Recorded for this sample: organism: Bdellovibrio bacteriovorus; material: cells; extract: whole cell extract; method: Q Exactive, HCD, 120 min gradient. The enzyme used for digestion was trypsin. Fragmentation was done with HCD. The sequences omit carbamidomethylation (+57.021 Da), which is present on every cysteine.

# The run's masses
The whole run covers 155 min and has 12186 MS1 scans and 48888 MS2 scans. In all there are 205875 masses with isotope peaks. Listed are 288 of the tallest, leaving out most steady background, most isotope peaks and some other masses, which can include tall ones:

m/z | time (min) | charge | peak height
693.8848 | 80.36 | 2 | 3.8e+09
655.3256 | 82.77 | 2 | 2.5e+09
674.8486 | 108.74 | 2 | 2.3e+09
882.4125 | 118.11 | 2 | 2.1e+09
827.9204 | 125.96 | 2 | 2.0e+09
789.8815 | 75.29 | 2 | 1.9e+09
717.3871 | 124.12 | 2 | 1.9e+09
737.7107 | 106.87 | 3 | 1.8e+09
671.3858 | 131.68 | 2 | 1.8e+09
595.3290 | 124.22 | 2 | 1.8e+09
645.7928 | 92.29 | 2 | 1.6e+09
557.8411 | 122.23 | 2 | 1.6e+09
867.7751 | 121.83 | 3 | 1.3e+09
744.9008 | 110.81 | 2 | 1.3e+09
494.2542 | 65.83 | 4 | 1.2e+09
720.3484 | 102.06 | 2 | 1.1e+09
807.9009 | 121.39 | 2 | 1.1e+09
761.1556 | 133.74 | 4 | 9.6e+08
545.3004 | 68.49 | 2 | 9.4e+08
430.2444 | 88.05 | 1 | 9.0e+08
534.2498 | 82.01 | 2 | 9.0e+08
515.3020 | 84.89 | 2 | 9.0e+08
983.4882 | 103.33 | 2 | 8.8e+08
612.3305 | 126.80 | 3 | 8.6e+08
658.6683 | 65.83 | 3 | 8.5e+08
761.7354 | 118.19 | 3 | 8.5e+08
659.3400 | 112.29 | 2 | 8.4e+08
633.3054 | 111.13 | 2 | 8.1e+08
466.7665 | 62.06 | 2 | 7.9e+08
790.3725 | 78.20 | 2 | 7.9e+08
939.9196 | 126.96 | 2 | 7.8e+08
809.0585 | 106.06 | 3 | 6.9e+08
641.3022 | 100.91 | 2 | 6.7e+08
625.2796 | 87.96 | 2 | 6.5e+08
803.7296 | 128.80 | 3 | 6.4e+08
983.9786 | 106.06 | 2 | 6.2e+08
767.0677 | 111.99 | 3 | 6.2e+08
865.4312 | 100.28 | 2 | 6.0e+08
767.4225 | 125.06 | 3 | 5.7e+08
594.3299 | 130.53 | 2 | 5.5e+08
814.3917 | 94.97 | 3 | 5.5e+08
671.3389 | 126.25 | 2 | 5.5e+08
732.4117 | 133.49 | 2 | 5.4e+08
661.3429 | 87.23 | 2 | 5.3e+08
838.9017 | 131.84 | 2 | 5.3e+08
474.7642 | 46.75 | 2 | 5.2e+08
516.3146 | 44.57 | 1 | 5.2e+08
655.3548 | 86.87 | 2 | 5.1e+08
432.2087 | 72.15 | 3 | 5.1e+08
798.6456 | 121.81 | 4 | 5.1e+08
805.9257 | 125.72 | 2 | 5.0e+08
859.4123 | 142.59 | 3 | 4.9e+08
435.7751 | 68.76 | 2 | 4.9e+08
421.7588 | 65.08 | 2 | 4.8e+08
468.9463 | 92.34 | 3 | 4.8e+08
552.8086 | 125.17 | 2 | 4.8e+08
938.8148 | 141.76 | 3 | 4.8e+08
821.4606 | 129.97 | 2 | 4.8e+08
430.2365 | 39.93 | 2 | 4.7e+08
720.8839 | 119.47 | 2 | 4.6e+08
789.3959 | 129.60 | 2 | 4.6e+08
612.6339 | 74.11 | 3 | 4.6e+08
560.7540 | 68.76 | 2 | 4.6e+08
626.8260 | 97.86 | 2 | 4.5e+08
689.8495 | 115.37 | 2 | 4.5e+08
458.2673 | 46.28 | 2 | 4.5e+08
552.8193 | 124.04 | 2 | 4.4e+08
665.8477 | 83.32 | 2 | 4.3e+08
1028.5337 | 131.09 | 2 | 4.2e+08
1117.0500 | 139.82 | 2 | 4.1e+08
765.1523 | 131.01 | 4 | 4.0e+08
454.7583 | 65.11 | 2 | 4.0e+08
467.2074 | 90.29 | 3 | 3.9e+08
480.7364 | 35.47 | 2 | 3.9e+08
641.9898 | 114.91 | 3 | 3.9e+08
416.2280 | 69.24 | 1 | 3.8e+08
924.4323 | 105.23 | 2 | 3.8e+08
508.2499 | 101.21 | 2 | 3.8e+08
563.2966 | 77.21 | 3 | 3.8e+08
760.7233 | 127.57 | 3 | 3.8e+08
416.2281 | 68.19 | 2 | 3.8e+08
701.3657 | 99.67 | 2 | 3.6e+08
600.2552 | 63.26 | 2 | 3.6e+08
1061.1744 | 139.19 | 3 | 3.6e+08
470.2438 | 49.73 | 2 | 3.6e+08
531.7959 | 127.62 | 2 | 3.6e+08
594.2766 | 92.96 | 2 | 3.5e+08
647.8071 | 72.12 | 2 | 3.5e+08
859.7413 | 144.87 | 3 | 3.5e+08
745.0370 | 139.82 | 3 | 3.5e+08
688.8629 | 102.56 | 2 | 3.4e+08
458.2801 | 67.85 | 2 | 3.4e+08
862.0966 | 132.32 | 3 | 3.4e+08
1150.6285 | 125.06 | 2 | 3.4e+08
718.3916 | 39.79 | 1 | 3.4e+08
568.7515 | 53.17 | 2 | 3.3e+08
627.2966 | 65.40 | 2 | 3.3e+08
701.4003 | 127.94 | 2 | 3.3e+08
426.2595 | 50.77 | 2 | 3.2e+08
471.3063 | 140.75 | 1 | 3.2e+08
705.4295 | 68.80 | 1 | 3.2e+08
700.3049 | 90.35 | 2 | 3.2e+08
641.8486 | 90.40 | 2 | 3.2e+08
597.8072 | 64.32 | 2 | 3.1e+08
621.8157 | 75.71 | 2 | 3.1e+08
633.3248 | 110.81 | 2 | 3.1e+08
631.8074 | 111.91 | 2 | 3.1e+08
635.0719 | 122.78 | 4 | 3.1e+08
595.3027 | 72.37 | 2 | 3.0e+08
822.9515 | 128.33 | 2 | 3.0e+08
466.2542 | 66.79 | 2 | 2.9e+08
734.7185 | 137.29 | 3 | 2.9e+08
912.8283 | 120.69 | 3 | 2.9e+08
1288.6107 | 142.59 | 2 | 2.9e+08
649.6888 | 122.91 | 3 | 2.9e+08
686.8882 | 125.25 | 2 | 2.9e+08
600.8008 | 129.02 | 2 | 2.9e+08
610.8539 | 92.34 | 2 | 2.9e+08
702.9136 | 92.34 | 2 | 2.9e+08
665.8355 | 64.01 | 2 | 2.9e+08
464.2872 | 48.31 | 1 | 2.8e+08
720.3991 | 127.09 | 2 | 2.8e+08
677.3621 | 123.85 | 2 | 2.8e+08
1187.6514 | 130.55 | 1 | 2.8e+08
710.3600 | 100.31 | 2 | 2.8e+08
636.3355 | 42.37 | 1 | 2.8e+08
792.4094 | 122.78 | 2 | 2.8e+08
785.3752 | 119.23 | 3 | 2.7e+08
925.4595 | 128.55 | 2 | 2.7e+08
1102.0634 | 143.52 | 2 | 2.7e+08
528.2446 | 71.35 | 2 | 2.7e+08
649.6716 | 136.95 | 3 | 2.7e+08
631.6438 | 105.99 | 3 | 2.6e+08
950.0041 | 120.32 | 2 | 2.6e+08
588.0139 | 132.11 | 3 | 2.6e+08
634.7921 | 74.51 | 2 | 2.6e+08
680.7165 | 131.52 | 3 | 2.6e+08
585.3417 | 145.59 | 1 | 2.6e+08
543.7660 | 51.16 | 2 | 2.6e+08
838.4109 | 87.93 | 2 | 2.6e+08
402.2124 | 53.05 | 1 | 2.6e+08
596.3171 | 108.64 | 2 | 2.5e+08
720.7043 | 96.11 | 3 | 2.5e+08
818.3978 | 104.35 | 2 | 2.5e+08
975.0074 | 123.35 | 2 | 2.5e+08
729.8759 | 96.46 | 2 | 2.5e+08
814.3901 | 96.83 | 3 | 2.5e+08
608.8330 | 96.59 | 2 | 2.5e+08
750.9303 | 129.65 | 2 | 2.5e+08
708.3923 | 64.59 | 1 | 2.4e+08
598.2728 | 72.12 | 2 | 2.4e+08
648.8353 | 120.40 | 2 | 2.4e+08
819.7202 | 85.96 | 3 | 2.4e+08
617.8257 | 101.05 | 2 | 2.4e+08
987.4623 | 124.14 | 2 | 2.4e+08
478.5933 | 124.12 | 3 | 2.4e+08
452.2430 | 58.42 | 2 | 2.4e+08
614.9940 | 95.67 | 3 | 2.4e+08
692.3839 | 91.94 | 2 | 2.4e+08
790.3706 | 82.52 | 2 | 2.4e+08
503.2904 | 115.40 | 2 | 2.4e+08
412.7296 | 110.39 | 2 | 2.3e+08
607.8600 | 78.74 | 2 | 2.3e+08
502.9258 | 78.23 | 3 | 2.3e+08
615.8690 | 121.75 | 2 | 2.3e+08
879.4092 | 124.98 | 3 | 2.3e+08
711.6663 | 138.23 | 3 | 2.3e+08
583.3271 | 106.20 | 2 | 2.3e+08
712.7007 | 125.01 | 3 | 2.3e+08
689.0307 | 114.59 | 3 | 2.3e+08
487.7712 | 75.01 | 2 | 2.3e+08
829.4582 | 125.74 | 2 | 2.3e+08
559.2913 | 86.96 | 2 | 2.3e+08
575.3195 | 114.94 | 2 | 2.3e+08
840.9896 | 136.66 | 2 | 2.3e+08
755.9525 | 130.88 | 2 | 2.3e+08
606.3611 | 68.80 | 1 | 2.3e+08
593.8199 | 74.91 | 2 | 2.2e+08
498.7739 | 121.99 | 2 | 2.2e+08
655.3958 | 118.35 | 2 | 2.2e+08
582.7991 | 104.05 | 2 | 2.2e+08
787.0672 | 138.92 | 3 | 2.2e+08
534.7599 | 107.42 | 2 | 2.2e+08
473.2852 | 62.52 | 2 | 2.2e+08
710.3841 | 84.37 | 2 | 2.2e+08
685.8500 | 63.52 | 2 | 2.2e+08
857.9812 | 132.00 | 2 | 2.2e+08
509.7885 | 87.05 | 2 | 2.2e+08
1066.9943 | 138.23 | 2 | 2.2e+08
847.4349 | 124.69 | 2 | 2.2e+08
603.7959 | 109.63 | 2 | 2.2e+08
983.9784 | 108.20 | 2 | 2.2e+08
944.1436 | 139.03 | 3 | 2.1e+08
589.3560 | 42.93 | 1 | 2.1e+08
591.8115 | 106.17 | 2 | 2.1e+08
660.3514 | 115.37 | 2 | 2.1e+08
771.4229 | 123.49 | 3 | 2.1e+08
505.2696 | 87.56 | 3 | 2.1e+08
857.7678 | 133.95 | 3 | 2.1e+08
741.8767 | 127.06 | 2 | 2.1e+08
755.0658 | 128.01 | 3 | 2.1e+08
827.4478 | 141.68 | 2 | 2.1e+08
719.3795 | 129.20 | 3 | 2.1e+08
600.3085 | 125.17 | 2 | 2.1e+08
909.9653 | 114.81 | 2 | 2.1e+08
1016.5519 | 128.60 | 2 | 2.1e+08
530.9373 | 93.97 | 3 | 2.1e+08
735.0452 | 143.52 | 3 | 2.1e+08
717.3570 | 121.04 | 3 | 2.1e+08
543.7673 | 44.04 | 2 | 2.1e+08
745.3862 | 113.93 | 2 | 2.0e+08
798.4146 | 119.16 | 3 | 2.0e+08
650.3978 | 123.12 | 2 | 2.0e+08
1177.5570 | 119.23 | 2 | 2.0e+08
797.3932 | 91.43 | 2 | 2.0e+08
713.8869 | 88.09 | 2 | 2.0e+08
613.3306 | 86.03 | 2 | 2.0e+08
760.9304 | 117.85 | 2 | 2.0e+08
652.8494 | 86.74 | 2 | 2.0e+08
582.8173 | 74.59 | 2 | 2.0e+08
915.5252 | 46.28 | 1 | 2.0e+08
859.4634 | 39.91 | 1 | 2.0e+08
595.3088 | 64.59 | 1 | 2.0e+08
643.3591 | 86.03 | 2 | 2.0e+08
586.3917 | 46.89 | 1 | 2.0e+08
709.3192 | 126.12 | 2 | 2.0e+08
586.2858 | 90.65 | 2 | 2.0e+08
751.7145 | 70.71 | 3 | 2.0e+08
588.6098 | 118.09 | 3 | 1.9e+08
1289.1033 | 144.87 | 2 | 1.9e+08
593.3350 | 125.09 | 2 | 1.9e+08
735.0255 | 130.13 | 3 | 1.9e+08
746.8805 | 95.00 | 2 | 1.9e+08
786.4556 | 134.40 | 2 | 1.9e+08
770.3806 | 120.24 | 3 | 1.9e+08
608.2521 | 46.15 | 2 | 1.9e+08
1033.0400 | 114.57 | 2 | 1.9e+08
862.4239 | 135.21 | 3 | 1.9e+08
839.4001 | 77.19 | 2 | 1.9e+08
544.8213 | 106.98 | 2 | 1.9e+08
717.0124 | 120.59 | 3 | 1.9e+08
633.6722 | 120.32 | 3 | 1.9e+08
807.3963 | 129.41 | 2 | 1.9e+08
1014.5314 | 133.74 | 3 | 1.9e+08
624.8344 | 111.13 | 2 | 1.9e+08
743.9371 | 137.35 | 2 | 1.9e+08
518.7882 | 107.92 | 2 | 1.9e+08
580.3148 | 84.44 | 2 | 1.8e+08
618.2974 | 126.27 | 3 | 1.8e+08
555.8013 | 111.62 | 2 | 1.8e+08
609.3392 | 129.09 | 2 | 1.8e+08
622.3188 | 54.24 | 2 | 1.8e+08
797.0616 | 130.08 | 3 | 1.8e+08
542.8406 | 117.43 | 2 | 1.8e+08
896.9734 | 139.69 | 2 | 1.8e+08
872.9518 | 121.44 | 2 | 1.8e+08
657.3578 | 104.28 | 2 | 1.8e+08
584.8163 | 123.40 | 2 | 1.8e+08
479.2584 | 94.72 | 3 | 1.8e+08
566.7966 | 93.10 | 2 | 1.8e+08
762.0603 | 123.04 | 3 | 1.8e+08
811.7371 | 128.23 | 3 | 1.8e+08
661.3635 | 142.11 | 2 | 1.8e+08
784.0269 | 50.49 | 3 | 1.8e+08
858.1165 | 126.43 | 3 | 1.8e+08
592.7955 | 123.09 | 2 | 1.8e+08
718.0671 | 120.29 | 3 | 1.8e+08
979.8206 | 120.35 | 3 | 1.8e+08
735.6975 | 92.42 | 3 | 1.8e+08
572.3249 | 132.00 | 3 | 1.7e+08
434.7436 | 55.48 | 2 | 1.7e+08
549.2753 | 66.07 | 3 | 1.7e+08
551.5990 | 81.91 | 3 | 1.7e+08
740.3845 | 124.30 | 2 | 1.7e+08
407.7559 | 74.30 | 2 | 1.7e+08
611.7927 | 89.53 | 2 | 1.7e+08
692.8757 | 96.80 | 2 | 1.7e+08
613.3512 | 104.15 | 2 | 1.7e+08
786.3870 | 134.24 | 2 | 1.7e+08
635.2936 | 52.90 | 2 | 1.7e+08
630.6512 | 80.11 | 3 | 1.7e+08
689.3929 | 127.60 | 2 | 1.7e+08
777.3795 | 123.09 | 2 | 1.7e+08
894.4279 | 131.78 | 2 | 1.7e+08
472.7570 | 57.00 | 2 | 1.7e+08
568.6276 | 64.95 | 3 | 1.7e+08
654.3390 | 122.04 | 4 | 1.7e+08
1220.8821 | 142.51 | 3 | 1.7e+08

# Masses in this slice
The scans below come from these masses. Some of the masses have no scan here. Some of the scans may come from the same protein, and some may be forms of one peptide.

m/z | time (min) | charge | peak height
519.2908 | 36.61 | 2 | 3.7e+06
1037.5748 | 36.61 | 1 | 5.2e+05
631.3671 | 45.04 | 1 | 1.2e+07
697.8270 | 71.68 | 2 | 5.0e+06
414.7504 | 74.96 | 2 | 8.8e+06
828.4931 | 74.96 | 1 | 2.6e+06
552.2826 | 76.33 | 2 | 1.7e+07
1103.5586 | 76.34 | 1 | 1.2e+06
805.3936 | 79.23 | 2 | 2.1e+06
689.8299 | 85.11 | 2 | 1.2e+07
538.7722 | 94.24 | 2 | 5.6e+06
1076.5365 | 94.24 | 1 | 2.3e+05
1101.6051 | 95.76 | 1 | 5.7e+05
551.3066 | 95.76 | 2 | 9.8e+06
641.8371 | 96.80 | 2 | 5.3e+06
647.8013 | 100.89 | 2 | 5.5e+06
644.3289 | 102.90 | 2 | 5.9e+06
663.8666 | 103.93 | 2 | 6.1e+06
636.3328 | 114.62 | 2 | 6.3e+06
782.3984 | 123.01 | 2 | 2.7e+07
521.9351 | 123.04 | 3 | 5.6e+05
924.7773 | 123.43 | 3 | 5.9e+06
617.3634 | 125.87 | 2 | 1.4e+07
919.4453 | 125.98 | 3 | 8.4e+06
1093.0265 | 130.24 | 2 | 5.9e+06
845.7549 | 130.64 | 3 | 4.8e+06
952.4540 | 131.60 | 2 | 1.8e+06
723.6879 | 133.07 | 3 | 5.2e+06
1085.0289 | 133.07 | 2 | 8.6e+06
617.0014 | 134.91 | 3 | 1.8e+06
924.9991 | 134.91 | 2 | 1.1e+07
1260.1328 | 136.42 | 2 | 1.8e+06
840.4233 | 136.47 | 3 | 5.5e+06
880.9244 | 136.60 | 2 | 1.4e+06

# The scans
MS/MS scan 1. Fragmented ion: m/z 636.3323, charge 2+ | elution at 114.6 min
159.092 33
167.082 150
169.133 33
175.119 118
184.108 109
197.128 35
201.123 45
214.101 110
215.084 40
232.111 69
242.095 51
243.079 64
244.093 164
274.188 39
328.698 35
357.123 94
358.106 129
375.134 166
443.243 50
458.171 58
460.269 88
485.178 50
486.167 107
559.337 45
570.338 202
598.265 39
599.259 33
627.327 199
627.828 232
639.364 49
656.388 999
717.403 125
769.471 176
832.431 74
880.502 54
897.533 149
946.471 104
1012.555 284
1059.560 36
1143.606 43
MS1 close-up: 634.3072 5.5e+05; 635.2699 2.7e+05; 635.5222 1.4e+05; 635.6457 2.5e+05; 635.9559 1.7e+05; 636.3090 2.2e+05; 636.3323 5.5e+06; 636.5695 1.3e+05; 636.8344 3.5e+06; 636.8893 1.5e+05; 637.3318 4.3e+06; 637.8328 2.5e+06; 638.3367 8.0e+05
Putative peptide: QMDQLPVWVR (almost certain)
Peak labels:
159.09: imm W
169.13: PV-CO internal
175.12: y(1)
197.13: PV internal
232.11: a(2)
242.10: b(2)-H2O
243.08: b(2)-NH3
244.09: DQ internal
274.19: y(2)
328.70: y(5)(2+)
357.12: b(3)-H2O
358.11: b(3)-NH3
375.13: b(3)
443.24: y(3)-NH3
460.27: y(3)
485.18: b(4)-H2O
486.17: b(4)-NH3
559.34: y(4)
598.27: b(5)-H2O
627.33: precursor-H2O(2+)
627.83: precursor-NH3(2+)
639.36: y(5)-NH3
656.39: y(5)
769.47: y(6)
880.50: y(7)-NH3
897.53: y(7)
1012.56: y(8)
1143.61: y(9)
Likely also present: VDLNDFPANLR, charge 2, m/z 637.33; its peaks: y(5) 570.34, y(6) 717.40, y(7) 832.43, y(8) 946.47, y(9) 1059.56

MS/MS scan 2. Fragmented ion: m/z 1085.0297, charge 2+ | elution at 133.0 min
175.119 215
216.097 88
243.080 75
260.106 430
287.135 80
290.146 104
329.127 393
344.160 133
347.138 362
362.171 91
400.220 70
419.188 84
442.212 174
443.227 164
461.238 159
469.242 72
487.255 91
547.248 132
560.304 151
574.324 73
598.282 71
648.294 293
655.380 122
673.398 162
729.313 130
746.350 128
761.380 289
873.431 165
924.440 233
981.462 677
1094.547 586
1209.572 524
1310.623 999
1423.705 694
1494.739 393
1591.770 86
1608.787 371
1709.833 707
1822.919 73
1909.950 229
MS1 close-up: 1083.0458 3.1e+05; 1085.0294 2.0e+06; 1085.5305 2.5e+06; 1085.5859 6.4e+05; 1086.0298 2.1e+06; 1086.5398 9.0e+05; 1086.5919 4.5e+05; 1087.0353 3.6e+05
Putative peptide: MQSITNALTDLGYLTQEDR (almost certain)
Peak labels:
175.12: y(1)
216.10: QS internal
243.08: b(2)-NH3
260.11: b(2)
287.14: TNA internal
290.15: y(2)
329.13: b(3)-H2O
347.14: b(3)
400.22: ITNA internal
419.19: y(3)
442.21: b(4)-H2O
547.25: y(4)
648.29: y(5)
746.35: b(7)
761.38: y(6)
924.44: y(7)
981.46: y(8)
1094.55: y(9)
1209.57: y(10)
1310.62: y(11)
1423.71: y(12)
1494.74: y(13)
1591.77: y(14)-NH3
1608.79: y(14)
1709.83: y(15)
1822.92: y(16)
1909.95: y(17)

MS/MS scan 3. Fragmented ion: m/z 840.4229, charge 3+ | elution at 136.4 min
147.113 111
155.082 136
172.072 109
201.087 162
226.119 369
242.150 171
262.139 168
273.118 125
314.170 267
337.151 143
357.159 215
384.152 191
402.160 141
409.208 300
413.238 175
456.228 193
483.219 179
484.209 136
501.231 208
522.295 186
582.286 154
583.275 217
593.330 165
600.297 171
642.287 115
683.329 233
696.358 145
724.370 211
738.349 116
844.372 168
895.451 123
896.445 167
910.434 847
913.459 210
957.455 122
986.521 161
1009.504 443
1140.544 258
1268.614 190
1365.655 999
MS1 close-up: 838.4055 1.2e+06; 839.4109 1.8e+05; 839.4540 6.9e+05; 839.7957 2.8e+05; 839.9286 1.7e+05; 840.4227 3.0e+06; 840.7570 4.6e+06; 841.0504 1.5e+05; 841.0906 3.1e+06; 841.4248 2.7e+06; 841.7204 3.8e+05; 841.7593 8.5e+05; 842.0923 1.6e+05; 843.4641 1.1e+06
Putative peptide: GNTEVVIAEIQPGAMVGEMALFDK (almost certain)
Peak labels:
147.11: y(1)
155.08: PG internal
172.07: b(2)
201.09: AE internal
226.12: QP internal
242.15: IQ internal
262.14: y(2)
273.12: b(3)
314.17: IAE internal
357.16: PGAM internal
384.15: b(4)-H2O
402.16: b(4)
409.21: y(3)
413.24: VIAE internal
456.23: PGAMV internal
483.22: b(5)-H2O
484.21: b(5)-NH3
501.23: b(5)
522.30: y(4)
582.29: b(6)-H2O
583.28: b(6)-NH3
593.33: y(5)
600.30: b(6)
683.33: y(13)(2+)
696.36: b(7)-NH3
724.37: y(6)
738.35: y(14)-H2O(2+)
895.45: b(9)-H2O
896.45: b(9)-NH3
910.43: y(8)
913.46: b(9)
1009.50: y(9)
1140.54: y(10)
1268.61: y(12)
1365.66: y(13)

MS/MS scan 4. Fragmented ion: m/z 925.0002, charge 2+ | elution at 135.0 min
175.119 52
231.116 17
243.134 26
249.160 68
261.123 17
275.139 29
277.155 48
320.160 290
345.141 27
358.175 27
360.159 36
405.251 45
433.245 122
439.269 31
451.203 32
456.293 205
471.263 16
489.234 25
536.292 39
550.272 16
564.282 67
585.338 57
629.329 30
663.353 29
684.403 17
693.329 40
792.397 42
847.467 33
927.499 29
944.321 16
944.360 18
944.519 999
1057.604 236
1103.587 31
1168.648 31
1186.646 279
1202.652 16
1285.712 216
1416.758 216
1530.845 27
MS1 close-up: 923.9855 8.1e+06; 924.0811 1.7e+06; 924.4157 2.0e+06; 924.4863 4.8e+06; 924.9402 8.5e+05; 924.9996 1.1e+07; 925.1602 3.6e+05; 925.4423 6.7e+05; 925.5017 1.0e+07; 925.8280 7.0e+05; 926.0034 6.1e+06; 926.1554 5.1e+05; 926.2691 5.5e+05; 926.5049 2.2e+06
Putative peptide: GVYIMVELPYVEPLAR (almost certain)
Peak labels:
175.12: y(1)
231.12: MV internal
243.13: EL internal
249.16: YI-CO internal
261.12: PY internal
277.16: YI internal
320.16: b(3)
360.16: MVE internal
405.25: a(4)
433.25: b(4)
439.27: y(4)-NH3
456.29: y(4)
489.23: PYVE internal
536.29: a(5)
564.28: b(5)
585.34: y(5)
663.35: b(6)
684.40: y(6)
792.40: b(7)
847.47: y(7)
927.50: y(8)-NH3
944.52: y(8)
1057.60: y(9)
1186.65: y(10)
1285.71: y(11)
1416.76: y(12)

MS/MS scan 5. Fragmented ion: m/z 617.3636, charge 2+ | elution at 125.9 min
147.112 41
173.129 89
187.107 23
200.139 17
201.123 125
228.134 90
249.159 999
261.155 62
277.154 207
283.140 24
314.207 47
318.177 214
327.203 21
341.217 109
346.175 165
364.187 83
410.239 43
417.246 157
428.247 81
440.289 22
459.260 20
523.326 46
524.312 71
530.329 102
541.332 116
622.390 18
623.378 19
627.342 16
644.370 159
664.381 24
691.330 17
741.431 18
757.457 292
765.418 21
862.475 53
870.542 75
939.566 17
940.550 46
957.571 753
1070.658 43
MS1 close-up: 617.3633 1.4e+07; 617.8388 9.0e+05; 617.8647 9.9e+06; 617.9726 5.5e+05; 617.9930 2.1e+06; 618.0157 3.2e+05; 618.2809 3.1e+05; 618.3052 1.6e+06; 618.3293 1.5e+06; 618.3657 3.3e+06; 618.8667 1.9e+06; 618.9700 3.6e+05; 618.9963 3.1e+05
Putative peptide: YISILNLVGNK (almost certain)
Peak labels:
147.11: y(1)
173.13: IS-CO internal
200.14: LN-CO internal
201.12: IS internal
228.13: LN internal
249.16: a(2)
261.16: y(2)
277.15: b(2)
314.21: ISI internal
318.18: y(3)
327.20: NLV internal
341.22: ILN internal
346.18: b(3)-H2O
364.19: b(3)
417.25: y(4)
428.25: SILN internal
440.29: LNLV internal
459.26: b(4)-H2O
530.33: y(5)
627.34: y(6)-NH3
644.37: y(6)
757.46: y(7)
870.54: y(8)
939.57: y(9)-H2O
940.55: y(9)-NH3
957.57: y(9)
1070.66: y(10)

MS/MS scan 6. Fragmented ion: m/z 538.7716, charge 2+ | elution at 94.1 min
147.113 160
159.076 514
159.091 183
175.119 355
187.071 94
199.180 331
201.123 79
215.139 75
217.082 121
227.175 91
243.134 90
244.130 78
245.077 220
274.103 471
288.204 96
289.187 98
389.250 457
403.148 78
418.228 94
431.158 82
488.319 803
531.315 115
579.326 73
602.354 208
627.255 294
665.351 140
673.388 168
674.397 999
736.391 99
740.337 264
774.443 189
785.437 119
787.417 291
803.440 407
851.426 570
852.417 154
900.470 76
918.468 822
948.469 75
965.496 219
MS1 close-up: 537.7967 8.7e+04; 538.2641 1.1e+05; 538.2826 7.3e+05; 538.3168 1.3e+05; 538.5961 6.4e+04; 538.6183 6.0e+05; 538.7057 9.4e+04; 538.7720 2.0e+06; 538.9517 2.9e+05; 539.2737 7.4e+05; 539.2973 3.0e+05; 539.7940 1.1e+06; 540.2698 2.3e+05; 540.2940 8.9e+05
Putative peptide: SADEWVTLR (almost certain)
Peak labels:
159.08: b(2)
159.09: imm W
175.12: y(1)
187.07: AD internal
201.12: VT internal
215.14: TL internal
217.08: DE-CO internal
245.08: DE internal
274.10: b(3)
288.20: y(2)
389.25: y(3)
403.15: b(4)
431.16: DEW internal
488.32: y(4)
674.40: y(5)
785.44: y(6)-H2O
803.44: y(6)
918.47: y(7)

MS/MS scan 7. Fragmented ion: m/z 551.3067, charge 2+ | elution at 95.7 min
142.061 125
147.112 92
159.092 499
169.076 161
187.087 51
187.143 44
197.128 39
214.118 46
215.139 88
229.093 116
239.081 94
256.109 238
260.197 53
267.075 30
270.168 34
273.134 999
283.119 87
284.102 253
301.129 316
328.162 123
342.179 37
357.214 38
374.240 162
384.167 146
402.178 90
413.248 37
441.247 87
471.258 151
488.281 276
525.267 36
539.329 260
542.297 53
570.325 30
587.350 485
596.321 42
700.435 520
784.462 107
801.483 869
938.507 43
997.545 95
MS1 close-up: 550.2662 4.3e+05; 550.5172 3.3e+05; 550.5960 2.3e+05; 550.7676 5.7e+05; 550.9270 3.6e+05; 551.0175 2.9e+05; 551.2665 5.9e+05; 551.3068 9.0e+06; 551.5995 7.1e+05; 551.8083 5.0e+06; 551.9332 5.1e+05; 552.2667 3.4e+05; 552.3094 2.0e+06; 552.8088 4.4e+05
Putative peptide: NWTIVNNLK (almost certain)
Peak labels:
147.11: y(1)
159.09: imm W
187.14: TI-CO internal
197.13: TI-H2O internal
214.12: VN internal
215.14: TI internal
229.09: NN internal
260.20: y(2)
273.13: a(2)
283.12: b(2)-H2O
284.10: b(2)-NH3
301.13: b(2)
328.16: VNN internal
342.18: NNL internal
357.21: y(3)-NH3
374.24: y(3)
384.17: b(3)-H2O
402.18: b(3)
441.25: IVNN internal
471.26: y(4)-NH3
488.28: y(4)
542.30: precursor-H2O(2+)
570.33: y(5)-NH3
587.35: y(5)
596.32: b(5)-H2O
700.44: y(6)
784.46: y(7)-NH3
801.48: y(7)

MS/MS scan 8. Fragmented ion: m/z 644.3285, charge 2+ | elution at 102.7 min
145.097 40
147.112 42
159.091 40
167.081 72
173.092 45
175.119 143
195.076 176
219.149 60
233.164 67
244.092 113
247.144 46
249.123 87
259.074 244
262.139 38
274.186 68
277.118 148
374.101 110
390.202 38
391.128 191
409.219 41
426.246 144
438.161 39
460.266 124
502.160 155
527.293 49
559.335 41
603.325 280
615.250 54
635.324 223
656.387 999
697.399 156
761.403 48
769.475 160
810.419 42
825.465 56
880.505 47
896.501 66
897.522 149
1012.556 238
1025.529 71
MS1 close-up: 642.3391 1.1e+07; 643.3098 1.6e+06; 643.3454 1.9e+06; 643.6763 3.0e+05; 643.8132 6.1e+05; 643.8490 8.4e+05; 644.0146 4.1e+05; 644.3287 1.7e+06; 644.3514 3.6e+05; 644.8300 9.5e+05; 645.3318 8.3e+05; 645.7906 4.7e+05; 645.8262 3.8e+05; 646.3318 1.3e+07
Compared with scan 1, this peptide measures about 15.99 Da heavier. Recurring here: that scan's y(1), y(2), y(3), y(4), y(5), y(6), y(7) and y(8). Shifted by that mass: scan 1's b(3) to 391.13.
Putative peptide: QM[Oxidation]DQLPVWVR (almost certain)
Peak labels:
159.09: imm W
175.12: y(1)
244.09: DQ internal
259.07: b(2)-NH3
274.19: y(2)
374.10: b(3)-NH3
391.13: b(3)
460.27: y(3)
502.16: b(4)-NH3
559.34: y(4)
635.32: precursor-H2O(2+)
656.39: y(5)
769.48: y(6)
880.51: y(7)-NH3
897.52: y(7)
1012.56: y(8)

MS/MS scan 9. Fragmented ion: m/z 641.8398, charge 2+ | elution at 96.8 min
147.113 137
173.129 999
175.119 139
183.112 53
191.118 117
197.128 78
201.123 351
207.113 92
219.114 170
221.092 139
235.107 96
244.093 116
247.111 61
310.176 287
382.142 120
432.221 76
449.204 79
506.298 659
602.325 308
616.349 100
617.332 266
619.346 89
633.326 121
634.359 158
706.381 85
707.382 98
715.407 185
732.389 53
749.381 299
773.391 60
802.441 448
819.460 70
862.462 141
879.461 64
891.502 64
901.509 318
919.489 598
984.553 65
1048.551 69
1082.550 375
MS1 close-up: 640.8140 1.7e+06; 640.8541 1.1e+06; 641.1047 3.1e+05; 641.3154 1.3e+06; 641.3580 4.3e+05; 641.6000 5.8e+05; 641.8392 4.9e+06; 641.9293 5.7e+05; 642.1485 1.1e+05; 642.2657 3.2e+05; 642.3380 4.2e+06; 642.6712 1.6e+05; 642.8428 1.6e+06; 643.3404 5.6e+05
Putative peptide: SLYGLDQPVYK (almost certain)
Peak labels:
147.11: y(1)
173.13: a(2)
183.11: b(2)-H2O
197.13: PV internal
201.12: b(2)
221.09: YG internal
244.09: DQ internal
310.18: y(2)
449.20: YGLD internal
506.30: y(4)
617.33: y(5)-NH3
633.33: precursor-NH3(2+)
634.36: y(5)
749.38: y(6)
862.46: y(7)
919.49: y(8)
1082.55: y(9)

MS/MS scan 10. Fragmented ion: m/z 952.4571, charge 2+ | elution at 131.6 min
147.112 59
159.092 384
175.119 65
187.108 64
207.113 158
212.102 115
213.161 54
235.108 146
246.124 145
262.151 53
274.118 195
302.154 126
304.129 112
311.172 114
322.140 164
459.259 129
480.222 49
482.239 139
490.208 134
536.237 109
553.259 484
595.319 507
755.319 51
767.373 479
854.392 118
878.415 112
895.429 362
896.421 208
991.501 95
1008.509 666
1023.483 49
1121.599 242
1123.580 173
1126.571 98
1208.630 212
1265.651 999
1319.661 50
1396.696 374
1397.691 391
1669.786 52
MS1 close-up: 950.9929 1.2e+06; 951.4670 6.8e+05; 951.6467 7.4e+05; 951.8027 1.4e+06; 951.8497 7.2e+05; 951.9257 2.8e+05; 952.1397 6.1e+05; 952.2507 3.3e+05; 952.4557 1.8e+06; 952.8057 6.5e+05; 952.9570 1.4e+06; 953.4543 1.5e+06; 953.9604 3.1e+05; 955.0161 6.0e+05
Putative peptide: YASWMGSILQGDLGYSR (almost certain)
Peak labels:
159.09: imm W
175.12: y(1)
207.11: a(2)
235.11: b(2)
246.12: SW-CO internal
262.15: y(2)
274.12: SW internal
304.13: b(3)-H2O
322.14: b(3)
482.24: y(4)
490.21: b(4)-H2O
595.32: y(5)
767.37: y(7)
895.43: y(8)
1008.51: y(9)
1121.60: y(10)
1208.63: y(11)
1265.65: y(12)
1396.70: y(13)
1397.69: y(13) isotope
1669.79: y(15)

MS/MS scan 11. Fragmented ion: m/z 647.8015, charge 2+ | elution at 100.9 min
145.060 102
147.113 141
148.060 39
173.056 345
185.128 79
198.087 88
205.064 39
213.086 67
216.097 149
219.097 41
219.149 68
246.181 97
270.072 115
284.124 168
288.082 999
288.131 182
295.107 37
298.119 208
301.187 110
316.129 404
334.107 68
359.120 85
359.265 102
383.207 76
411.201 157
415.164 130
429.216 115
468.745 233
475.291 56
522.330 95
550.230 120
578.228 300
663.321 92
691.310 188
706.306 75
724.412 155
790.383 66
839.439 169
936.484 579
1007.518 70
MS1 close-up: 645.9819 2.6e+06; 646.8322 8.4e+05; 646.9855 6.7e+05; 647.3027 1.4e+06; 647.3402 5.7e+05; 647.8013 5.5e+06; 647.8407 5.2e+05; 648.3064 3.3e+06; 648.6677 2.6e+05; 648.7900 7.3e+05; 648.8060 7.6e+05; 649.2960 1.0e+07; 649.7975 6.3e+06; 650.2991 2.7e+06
Putative peptide: DGDAPDAMYIVK (almost certain)
Peak labels:
145.06: a(2)
147.11: y(1)
173.06: b(2)
213.09: PD internal
246.18: y(2)
270.07: b(3)-H2O
284.12: DAP internal
288.08: b(3)
359.12: b(4)
359.27: y(3)
415.16: PDAM internal
468.75: y(8)(2+)
522.33: y(4)
578.23: PDAMY internal
691.31: PDAMYI internal
724.41: y(6)
839.44: y(7)
936.48: y(8)
1007.52: y(9)

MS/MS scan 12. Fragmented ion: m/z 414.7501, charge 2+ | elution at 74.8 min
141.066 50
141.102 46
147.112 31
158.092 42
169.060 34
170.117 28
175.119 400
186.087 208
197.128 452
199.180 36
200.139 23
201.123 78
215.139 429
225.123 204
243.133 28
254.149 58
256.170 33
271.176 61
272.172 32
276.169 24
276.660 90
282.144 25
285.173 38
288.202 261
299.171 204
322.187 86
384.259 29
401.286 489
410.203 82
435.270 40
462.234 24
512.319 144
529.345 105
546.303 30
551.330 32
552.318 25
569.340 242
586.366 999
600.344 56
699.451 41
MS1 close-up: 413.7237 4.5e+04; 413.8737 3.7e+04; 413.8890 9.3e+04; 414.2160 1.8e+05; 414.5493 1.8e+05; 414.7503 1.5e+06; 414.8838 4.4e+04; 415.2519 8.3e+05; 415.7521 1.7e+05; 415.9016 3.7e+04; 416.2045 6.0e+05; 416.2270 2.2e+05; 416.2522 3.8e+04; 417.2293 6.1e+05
Putative peptide: ELGQLIR (almost certain)
Peak labels:
158.09: y(1)-NH3
175.12: y(1)
186.09: GQ internal
215.14: a(2)
225.12: b(2)-H2O
243.13: b(2)
271.18: y(2)-NH3
282.14: b(3)-H2O
285.17: y(5)-NH3(2+)
288.20: y(2)
299.17: LGQ internal
384.26: y(3)-NH3
401.29: y(3)
410.20: b(4)-H2O
512.32: y(4)-NH3
529.35: y(4)
569.34: y(5)-NH3
586.37: y(5)
699.45: y(6)

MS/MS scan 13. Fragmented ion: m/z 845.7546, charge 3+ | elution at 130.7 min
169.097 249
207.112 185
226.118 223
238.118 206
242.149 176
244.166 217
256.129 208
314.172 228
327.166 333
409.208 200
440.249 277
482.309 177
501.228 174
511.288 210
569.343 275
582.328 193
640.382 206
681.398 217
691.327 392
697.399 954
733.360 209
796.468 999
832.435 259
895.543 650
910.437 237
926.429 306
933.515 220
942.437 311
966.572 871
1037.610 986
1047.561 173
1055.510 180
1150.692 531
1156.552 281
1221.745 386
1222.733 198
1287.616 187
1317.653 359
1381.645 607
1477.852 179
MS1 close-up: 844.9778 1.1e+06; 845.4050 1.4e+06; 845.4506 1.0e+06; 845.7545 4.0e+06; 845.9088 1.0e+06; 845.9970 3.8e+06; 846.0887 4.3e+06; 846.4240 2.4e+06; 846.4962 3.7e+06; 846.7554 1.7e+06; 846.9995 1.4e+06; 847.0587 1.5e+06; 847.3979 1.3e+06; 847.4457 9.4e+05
Putative peptide: GNTEVVIAEIQPGAMVGEM[Oxidation]ALFDK (about even); else GNTEVVIAEIQPGAM[Oxidation]VGEMALFDK (less likely)
Too few site-determining ions to place the modification firmly.
Peak labels for the leading candidate:
409.21: y(3)
501.23: b(5)
691.33: y(13)(2+)
926.43: y(8)
1317.65: y(13)-CH4SO
1381.65: y(13)

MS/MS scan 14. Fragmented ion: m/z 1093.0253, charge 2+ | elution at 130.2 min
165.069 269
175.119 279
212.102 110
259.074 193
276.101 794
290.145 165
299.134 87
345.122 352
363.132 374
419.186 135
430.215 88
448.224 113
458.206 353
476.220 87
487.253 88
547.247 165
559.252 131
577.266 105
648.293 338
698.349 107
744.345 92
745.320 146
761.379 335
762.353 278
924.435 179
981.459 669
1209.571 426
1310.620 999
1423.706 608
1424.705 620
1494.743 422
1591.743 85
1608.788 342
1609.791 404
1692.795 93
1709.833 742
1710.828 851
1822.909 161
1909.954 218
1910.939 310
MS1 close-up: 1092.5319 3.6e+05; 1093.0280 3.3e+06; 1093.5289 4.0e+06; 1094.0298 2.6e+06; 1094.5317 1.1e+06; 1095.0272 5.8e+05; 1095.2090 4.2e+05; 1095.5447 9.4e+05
Against scan 2, the neutral mass is about 15.99 Da heavier. Recurring here: that scan's y(10), y(11), y(12), y(13), y(14), y(15), y(16) and y(17). Moved by the same mass: that scan's b(2) to 276.10, b(3) to 363.13, b(7) to 762.35.
Putative peptide: M[Oxidation]QSITNALTDLGYLTQEDR (almost certain)
Peak labels:
175.12: y(1)
212.10: b(2)-CH4SO
259.07: b(2)-NH3
276.10: b(2)
290.15: y(2)
299.13: b(3)-CH4SO
345.12: b(3)-H2O
363.13: b(3)
419.19: y(3)
448.22: a(4)
458.21: b(4)-H2O
476.22: b(4)
547.25: y(4)
559.25: b(5)-H2O
577.27: b(5)
648.29: y(5)
698.35: b(7)-CH4SO
745.32: b(7)-NH3
761.38: y(6)
762.35: b(7)
924.44: y(7)
981.46: y(8)
1209.57: y(10)
1310.62: y(11)
1423.71: y(12)
1424.71: y(12) isotope
1494.74: y(13)
1591.74: y(14)-NH3
1608.79: y(14)
1609.79: y(14) isotope
1692.80: y(15)-NH3
1709.83: y(15)
1710.83: y(15) isotope
1822.91: y(16)
1909.95: y(17)

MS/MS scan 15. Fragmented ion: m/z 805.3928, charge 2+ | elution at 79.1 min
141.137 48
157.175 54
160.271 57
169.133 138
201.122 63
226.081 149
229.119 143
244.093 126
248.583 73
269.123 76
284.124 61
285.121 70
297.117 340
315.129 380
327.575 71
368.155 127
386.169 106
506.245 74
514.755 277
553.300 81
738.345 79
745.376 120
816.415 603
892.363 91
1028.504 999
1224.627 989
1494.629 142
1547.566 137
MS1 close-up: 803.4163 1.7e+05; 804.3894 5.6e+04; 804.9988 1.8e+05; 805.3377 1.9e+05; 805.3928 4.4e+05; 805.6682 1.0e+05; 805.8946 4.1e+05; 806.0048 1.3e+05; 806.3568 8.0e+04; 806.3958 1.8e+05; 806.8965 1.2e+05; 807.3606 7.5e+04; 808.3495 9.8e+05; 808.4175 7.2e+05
Putative peptide: ENAAPVPDAPLGESSR (highly likely)
Peak labels:
226.08: b(2)-H2O
244.09: b(2)
284.12: PDA internal
297.12: b(3)-H2O
315.13: b(3)
368.16: b(4)-H2O
386.17: b(4)
506.25: y(10)-NH3(2+)
514.76: y(10)(2+)
745.38: y(7)
816.42: y(8)
1028.50: y(10)
1224.63: y(12)

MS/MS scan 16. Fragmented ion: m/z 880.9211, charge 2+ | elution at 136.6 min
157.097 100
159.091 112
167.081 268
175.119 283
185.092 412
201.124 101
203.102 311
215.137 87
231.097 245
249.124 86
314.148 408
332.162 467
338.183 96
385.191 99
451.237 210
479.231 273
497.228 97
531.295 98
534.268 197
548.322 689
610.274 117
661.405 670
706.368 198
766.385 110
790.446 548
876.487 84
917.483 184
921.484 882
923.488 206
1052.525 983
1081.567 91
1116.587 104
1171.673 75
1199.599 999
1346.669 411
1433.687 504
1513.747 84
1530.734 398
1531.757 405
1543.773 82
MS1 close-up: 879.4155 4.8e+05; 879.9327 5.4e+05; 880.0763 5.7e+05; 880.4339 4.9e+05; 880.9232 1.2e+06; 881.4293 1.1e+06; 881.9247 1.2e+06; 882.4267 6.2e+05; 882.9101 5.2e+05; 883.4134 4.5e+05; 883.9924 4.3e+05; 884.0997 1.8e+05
Putative peptide: TEPSFFMMELPIYR (almost certain)
Peak labels:
157.10: PS-CO internal
167.08: PS-H2O internal
175.12: y(1)
185.09: PS internal
203.10: a(2)
231.10: b(2)
314.15: PSF-H2O internal
332.16: PSF internal
338.18: y(2)
479.23: PSFF internal
531.30: y(4)-NH3
548.32: y(4)
610.27: PSFFM internal
661.41: y(5)
790.45: y(6)
921.48: y(7)
1052.53: y(8)
1199.60: y(9)
1346.67: y(10)
1433.69: y(11)
1530.73: y(12)

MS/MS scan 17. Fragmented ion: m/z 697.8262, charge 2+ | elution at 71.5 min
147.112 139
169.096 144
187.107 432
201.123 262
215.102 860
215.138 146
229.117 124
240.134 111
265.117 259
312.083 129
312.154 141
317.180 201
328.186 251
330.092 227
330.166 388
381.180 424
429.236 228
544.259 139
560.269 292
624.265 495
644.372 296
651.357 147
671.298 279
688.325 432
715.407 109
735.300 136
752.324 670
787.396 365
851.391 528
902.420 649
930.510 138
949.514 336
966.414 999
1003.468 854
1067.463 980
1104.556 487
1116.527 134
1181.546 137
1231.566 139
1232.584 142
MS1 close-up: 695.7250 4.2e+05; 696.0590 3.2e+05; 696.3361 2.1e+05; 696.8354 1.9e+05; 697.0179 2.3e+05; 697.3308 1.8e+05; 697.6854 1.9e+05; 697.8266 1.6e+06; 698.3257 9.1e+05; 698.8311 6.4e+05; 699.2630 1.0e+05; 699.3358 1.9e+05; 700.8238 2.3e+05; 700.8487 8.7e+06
Putative peptide: VDLTDVQNESM[Oxidation]K (almost certain)
Peak labels:
147.11: y(1)
187.11: a(2)
201.12: DL-CO internal
215.10: b(2)
215.14: LT internal
229.12: DL internal
312.15: DLT-H2O internal
317.18: y(3)-CH4SO
328.19: b(3)
330.17: DLT internal
381.18: y(3)
429.24: b(4)
544.26: b(5)
560.27: y(5)-CH4SO
624.27: y(5)
688.33: y(6)-CH4SO
735.30: y(6)-NH3
752.32: y(6)
787.40: y(7)-CH4SO
851.39: y(7)
902.42: y(8)-CH4SO
966.41: y(8)
1003.47: y(9)-CH4SO
1067.46: y(9)

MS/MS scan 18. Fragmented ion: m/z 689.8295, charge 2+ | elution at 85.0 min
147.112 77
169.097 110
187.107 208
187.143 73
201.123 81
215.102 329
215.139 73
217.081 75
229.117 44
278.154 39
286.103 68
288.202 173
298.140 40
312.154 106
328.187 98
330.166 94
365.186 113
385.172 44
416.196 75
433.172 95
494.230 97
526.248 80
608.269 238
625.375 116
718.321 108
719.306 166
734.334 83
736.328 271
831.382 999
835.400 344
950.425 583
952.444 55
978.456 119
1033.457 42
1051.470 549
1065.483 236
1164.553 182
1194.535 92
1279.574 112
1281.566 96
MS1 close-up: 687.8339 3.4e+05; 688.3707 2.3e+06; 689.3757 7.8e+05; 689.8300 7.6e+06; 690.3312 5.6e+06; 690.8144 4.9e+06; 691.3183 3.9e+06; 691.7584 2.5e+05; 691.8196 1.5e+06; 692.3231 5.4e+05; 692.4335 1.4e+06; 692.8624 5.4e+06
Relative to scan 17, the neutral mass is about 15.99 Da lighter. Shared peaks include scan 17's b(2), b(3) and y(1). Shifted by that mass: that scan's y(3) to 365.19, y(5) to 608.27, y(6) to 736.33, y(7) to 835.40, y(8) to 950.43.
Putative peptide: VDLTDVQNESMK (almost certain)
Peak labels:
147.11: y(1)
187.11: a(2)
187.14: LT-CO internal
201.12: DL-CO internal
215.10: b(2)
215.14: LT internal
217.08: TD internal
229.12: DL internal
278.15: y(2)
312.15: DLT-H2O internal
328.19: b(3)
330.17: DLT internal
365.19: y(3)
494.23: y(4)
526.25: y(9)(2+)
608.27: y(5)
718.32: y(6)-H2O
719.31: y(6)-NH3
736.33: y(6)
835.40: y(7)
950.43: y(8)
1033.46: y(9)-H2O
1051.47: y(9)
1164.55: y(10)
1279.57: y(11)

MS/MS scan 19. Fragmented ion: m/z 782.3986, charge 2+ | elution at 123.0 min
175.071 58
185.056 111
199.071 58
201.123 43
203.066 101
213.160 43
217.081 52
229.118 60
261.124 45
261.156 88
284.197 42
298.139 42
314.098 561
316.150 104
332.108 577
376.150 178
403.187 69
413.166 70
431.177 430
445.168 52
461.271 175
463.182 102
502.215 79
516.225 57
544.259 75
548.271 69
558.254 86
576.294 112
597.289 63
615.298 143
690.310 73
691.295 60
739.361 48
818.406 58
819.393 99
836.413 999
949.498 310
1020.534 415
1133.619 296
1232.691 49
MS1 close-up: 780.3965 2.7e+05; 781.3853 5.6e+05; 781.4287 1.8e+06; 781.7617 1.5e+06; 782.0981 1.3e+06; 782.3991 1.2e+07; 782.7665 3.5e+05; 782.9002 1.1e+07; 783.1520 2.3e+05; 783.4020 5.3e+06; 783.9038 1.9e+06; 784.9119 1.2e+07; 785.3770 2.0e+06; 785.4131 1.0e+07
Putative peptide: DSEVIALPYDSLNK (almost certain)
Peak labels:
175.07: a(2)
185.06: b(2)-H2O
199.07: SE-H2O internal
201.12: SL internal
203.07: b(2)
213.16: VI internal
217.08: SE internal
229.12: EV internal
261.12: PY internal
261.16: y(2)
284.20: VIA internal
298.14: SEV-H2O internal
314.10: b(3)-H2O
316.15: SEV internal
332.11: b(3)
376.15: PYD internal
413.17: b(4)-H2O
431.18: b(4)
461.27: y(4)
463.18: PYDS internal
544.26: b(5)
576.29: y(5)
597.29: b(6)-H2O
615.30: b(6)
690.31: PYDSLN internal
739.36: y(6)
818.41: y(7)-H2O
819.39: y(7)-NH3
836.41: y(7)
949.50: y(8)
1020.53: y(9)
1133.62: y(10)
1232.69: y(11)

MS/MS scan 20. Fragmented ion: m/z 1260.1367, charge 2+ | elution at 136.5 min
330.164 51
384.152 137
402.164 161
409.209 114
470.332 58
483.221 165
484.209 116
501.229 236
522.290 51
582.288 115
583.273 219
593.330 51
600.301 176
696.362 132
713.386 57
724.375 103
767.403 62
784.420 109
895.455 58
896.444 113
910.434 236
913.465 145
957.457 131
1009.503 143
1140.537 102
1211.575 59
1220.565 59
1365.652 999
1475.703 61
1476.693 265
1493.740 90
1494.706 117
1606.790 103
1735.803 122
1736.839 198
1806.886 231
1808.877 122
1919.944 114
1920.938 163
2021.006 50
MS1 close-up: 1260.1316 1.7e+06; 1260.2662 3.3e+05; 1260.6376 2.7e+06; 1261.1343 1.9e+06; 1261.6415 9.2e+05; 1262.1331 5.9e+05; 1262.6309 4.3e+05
The same neutral mass as scan 3, in a different charge state and at about the same time. The peaks in common include scan 3's y(3), y(4), y(5), y(6), y(8), y(9), y(10) and y(13).
Putative peptide: GNTEVVIAEIQPGAMVGEMALFDK (highly likely)
Peak labels:
330.16: TEV internal
384.15: b(4)-H2O
402.16: b(4)
409.21: y(3)
483.22: b(5)-H2O
484.21: b(5)-NH3
501.23: b(5)
522.29: y(4)
582.29: b(6)-H2O
583.27: b(6)-NH3
593.33: y(5)
600.30: b(6)
696.36: b(7)-NH3
713.39: b(7)
724.38: y(6)
767.40: b(8)-NH3
784.42: b(8)
895.46: b(9)-H2O
896.44: b(9)-NH3
910.43: y(8)
913.47: b(9)
1009.50: y(9)
1140.54: y(10)
1211.58: y(11)
1365.65: y(13)
1475.70: y(14)-H2O
1476.69: y(14)-NH3
1493.74: y(14)
1606.79: y(15)
1806.89: y(17)
1919.94: y(18)
1920.94: y(18) isotope

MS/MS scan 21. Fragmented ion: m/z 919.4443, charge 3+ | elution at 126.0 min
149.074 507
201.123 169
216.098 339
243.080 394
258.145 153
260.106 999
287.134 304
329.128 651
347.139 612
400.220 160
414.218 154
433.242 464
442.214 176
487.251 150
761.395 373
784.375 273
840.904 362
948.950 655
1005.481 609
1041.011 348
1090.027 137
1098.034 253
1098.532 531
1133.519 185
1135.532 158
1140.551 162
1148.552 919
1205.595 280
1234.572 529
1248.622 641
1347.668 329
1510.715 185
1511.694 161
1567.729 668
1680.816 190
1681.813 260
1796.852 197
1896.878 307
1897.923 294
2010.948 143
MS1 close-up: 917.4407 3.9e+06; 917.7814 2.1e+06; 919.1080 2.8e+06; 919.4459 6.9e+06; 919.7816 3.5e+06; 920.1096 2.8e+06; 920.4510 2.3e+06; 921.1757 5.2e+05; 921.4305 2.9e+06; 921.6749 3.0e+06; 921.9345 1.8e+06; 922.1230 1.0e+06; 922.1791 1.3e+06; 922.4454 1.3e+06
Putative peptide: MQSITNALTDLGYLTQEDRGDGTQK via the M+1 peak (almost certain)
Peak labels:
201.12: SI internal
216.10: QS internal
243.08: b(2)-NH3
258.15: y(2)-NH3
260.11: b(2)
287.13: TNA internal
329.13: b(3)-H2O
347.14: b(3)
400.22: ITNA internal
433.24: y(4)
442.21: b(4)-H2O
761.40: y(7)
784.38: y(14)(2+)
840.90: y(15)(2+)
948.95: y(17)(2+)
1005.48: y(18)(2+)
1041.01: y(19)(2+)
1098.03: y(20)(2+)
1098.53: y(20)(2+) isotope
1133.52: y(10)
1148.55: y(21)(2+)
1234.57: y(11)
1248.62: y(23)(2+)
1347.67: y(12)
1510.72: y(13)
1567.73: y(14)
1680.82: y(15)
1681.81: y(15) isotope
1896.88: y(17)

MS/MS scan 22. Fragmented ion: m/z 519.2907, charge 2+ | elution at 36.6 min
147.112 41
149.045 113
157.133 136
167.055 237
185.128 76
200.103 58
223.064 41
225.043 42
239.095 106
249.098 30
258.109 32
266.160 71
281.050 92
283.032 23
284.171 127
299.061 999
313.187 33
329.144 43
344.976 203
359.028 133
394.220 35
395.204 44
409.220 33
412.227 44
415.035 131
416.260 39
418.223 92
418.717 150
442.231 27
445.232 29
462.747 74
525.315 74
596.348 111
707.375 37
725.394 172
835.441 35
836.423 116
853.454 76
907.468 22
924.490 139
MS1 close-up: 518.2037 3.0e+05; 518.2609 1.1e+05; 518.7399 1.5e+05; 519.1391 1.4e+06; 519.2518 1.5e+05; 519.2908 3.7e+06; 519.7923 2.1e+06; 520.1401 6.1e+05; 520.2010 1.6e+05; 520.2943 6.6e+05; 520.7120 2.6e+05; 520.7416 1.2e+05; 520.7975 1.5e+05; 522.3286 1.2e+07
Putative peptide: IAQEALQHK (almost certain)
Peak labels:
147.11: y(1)
157.13: a(2)
185.13: b(2)
266.16: y(2)-H2O
284.17: y(2)
313.19: b(3)
329.14: AQE internal
394.22: y(3)-H2O
395.20: y(3)-NH3
412.23: y(3)
418.22: y(7)-H2O(2+)
418.72: y(7)-NH3(2+)
442.23: b(4)
462.75: y(8)(2+)
525.32: y(4)
596.35: y(5)
725.39: y(6)
835.44: y(7)-H2O
836.42: y(7)-NH3
853.45: y(7)
907.47: y(8)-NH3
924.49: y(8)

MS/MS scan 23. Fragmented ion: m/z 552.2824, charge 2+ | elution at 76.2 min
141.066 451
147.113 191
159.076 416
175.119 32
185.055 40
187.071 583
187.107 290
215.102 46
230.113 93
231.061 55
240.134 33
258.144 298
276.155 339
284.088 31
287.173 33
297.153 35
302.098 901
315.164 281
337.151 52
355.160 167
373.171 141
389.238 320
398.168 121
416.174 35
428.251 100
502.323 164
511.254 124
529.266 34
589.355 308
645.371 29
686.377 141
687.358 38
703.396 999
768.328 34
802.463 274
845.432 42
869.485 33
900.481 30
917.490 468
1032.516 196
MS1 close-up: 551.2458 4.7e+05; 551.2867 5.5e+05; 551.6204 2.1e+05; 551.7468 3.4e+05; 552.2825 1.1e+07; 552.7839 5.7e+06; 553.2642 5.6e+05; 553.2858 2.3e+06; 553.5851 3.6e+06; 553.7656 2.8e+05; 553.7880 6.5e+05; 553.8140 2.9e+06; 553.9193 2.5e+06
Putative peptide: ADDVNSLIEK (almost certain)
Peak labels:
147.11: y(1)
159.08: a(2)
187.07: b(2)
187.11: DV-CO internal
215.10: DV internal
231.06: DD internal
258.14: y(2)-H2O
276.16: y(2)
284.09: b(3)-H2O
297.15: NSL-H2O internal
302.10: b(3)
315.16: NSL internal
389.24: y(3)
416.17: DVNS internal
428.25: NSLI internal
502.32: y(4)
589.36: y(5)
686.38: y(6)-NH3
703.40: y(6)
802.46: y(7)
917.49: y(8)
1032.52: y(9)

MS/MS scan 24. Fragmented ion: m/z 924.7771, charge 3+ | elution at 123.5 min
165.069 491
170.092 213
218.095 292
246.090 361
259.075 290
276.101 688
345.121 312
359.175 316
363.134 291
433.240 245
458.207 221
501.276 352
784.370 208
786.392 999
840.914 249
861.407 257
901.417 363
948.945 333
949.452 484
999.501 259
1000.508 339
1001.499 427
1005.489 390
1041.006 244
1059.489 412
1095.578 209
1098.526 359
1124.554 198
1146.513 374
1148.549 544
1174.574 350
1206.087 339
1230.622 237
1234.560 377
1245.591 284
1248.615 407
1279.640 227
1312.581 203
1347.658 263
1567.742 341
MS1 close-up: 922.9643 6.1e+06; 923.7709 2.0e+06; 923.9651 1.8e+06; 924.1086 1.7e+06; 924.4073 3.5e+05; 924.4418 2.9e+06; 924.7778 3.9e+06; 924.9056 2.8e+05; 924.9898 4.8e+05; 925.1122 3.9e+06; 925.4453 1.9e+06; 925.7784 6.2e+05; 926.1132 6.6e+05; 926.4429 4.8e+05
Putative peptide: M[Oxidation]QSITNALTDLGYLTQEDRGDGTQK via the M+1 peak (highly likely)
Peak labels:
259.08: b(2)-NH3
276.10: b(2)
345.12: b(3)-H2O
363.13: b(3)
433.24: y(4)
458.21: b(4)-H2O
784.37: y(14)(2+)
840.91: y(15)(2+)
948.95: y(17)(2+)
949.45: y(17)(2+) isotope
1005.49: y(18)(2+)
1041.01: y(19)(2+)
1148.55: y(21)(2+)
1234.56: y(11)
1248.62: y(23)(2+)
1347.66: y(12)
1567.74: y(14)

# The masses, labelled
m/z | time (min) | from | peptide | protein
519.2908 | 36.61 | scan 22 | IAQEALQHK | feoB
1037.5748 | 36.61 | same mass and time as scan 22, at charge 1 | IAQEALQHK | feoB
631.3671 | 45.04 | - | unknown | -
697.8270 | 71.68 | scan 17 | VDLTDVQNESM[Oxidation]K | Cyclic nucleotide-binding domain-containing protein (Q6MLB6)
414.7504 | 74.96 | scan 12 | ELGQLIR | Cyclic nucleotide-binding domain-containing protein (Q6MLB6)
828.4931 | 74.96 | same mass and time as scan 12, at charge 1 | ELGQLIR | Cyclic nucleotide-binding domain-containing protein (Q6MLB6)
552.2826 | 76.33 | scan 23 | ADDVNSLIEK | Cyclic nucleotide-binding domain-containing protein (Q6MLB6)
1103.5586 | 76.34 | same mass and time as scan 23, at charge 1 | ADDVNSLIEK | Cyclic nucleotide-binding domain-containing protein (Q6MLB6)
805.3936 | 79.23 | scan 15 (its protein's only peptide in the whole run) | ENAAPVPDAPLGESSR | Uncharacterized protein (Q6MPH2) (rests on one peptide)
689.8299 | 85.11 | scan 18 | VDLTDVQNESMK | Cyclic nucleotide-binding domain-containing protein (Q6MLB6)
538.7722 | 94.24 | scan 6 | SADEWVTLR | feoB
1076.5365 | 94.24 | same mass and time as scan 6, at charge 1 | SADEWVTLR | feoB
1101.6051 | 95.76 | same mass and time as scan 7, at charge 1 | NWTIVNNLK | Cyclic nucleotide-binding domain-containing protein (Q6MLB6)
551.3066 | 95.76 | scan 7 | NWTIVNNLK | Cyclic nucleotide-binding domain-containing protein (Q6MLB6)
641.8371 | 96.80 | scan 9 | SLYGLDQPVYK | appB
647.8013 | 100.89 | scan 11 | DGDAPDAMYIVK | Cyclic nucleotide-binding domain-containing protein (Q6MLB6)
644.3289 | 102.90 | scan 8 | QM[Oxidation]DQLPVWVR | Cyclic nucleotide-binding domain-containing protein (Q6MLB6)
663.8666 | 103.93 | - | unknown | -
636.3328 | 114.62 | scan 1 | QMDQLPVWVR | Cyclic nucleotide-binding domain-containing protein (Q6MLB6)
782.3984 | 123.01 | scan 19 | DSEVIALPYDSLNK | Cyclic nucleotide-binding domain-containing protein (Q6MLB6)
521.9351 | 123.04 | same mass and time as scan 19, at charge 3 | DSEVIALPYDSLNK | Cyclic nucleotide-binding domain-containing protein (Q6MLB6)
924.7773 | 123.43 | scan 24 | M[Oxidation]QSITNALTDLGYLTQEDRGDGTQK via the M+1 peak | Cyclic nucleotide-binding domain-containing protein (Q6MLB6)
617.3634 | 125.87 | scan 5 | YISILNLVGNK | Cyclic nucleotide-binding domain-containing protein (Q6MLB6)
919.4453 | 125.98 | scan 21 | MQSITNALTDLGYLTQEDRGDGTQK via the M+1 peak | Cyclic nucleotide-binding domain-containing protein (Q6MLB6)
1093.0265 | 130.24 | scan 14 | M[Oxidation]QSITNALTDLGYLTQEDR | Cyclic nucleotide-binding domain-containing protein (Q6MLB6)
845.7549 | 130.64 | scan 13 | GNTEVVIAEIQPGAMVGEM[Oxidation]ALFDK (only a guess) | Cyclic nucleotide-binding domain-containing protein (Q6MLB6), if the peptide is right
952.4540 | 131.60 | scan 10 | YASWMGSILQGDLGYSR | appB
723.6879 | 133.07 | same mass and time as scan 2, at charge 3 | MQSITNALTDLGYLTQEDR | Cyclic nucleotide-binding domain-containing protein (Q6MLB6)
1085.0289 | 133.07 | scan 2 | MQSITNALTDLGYLTQEDR | Cyclic nucleotide-binding domain-containing protein (Q6MLB6)
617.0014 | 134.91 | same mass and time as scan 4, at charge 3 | GVYIMVELPYVEPLAR | Cyclic nucleotide-binding domain-containing protein (Q6MLB6)
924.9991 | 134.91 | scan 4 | GVYIMVELPYVEPLAR | Cyclic nucleotide-binding domain-containing protein (Q6MLB6)
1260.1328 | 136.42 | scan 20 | GNTEVVIAEIQPGAMVGEMALFDK | Cyclic nucleotide-binding domain-containing protein (Q6MLB6)
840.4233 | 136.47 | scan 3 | GNTEVVIAEIQPGAMVGEMALFDK | Cyclic nucleotide-binding domain-containing protein (Q6MLB6)
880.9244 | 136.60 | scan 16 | TEPSFFMMELPIYR | feoB

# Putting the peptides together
- Scans 1, 2, 3, 4, 5, 7, 8, 11, 12, 14, 17, 18, 19, 20, 21, 23 and 24: 12 peptides of Cyclic nucleotide-binding domain-containing protein (Bd2098, Q6MLB6). These scans cover residues 16-27, 38-61, 73-96, 134-144, 176-200, 259-287 and 299-323 of its 327 residues. Scan 13 may belong here too.
- Scans 6, 16 and 22: 3 peptides of Ferrous iron transport protein B (feoB, Q6MLY6). These scans cover residues 77-85, 203-211 and 434-447 of its 638 residues.
- Scans 9 and 10: 2 peptides of Dipeptide transport system permease protein DppB (appB, Q6ML30). These scans cover residues 55-65 and 67-83 of its 323 residues.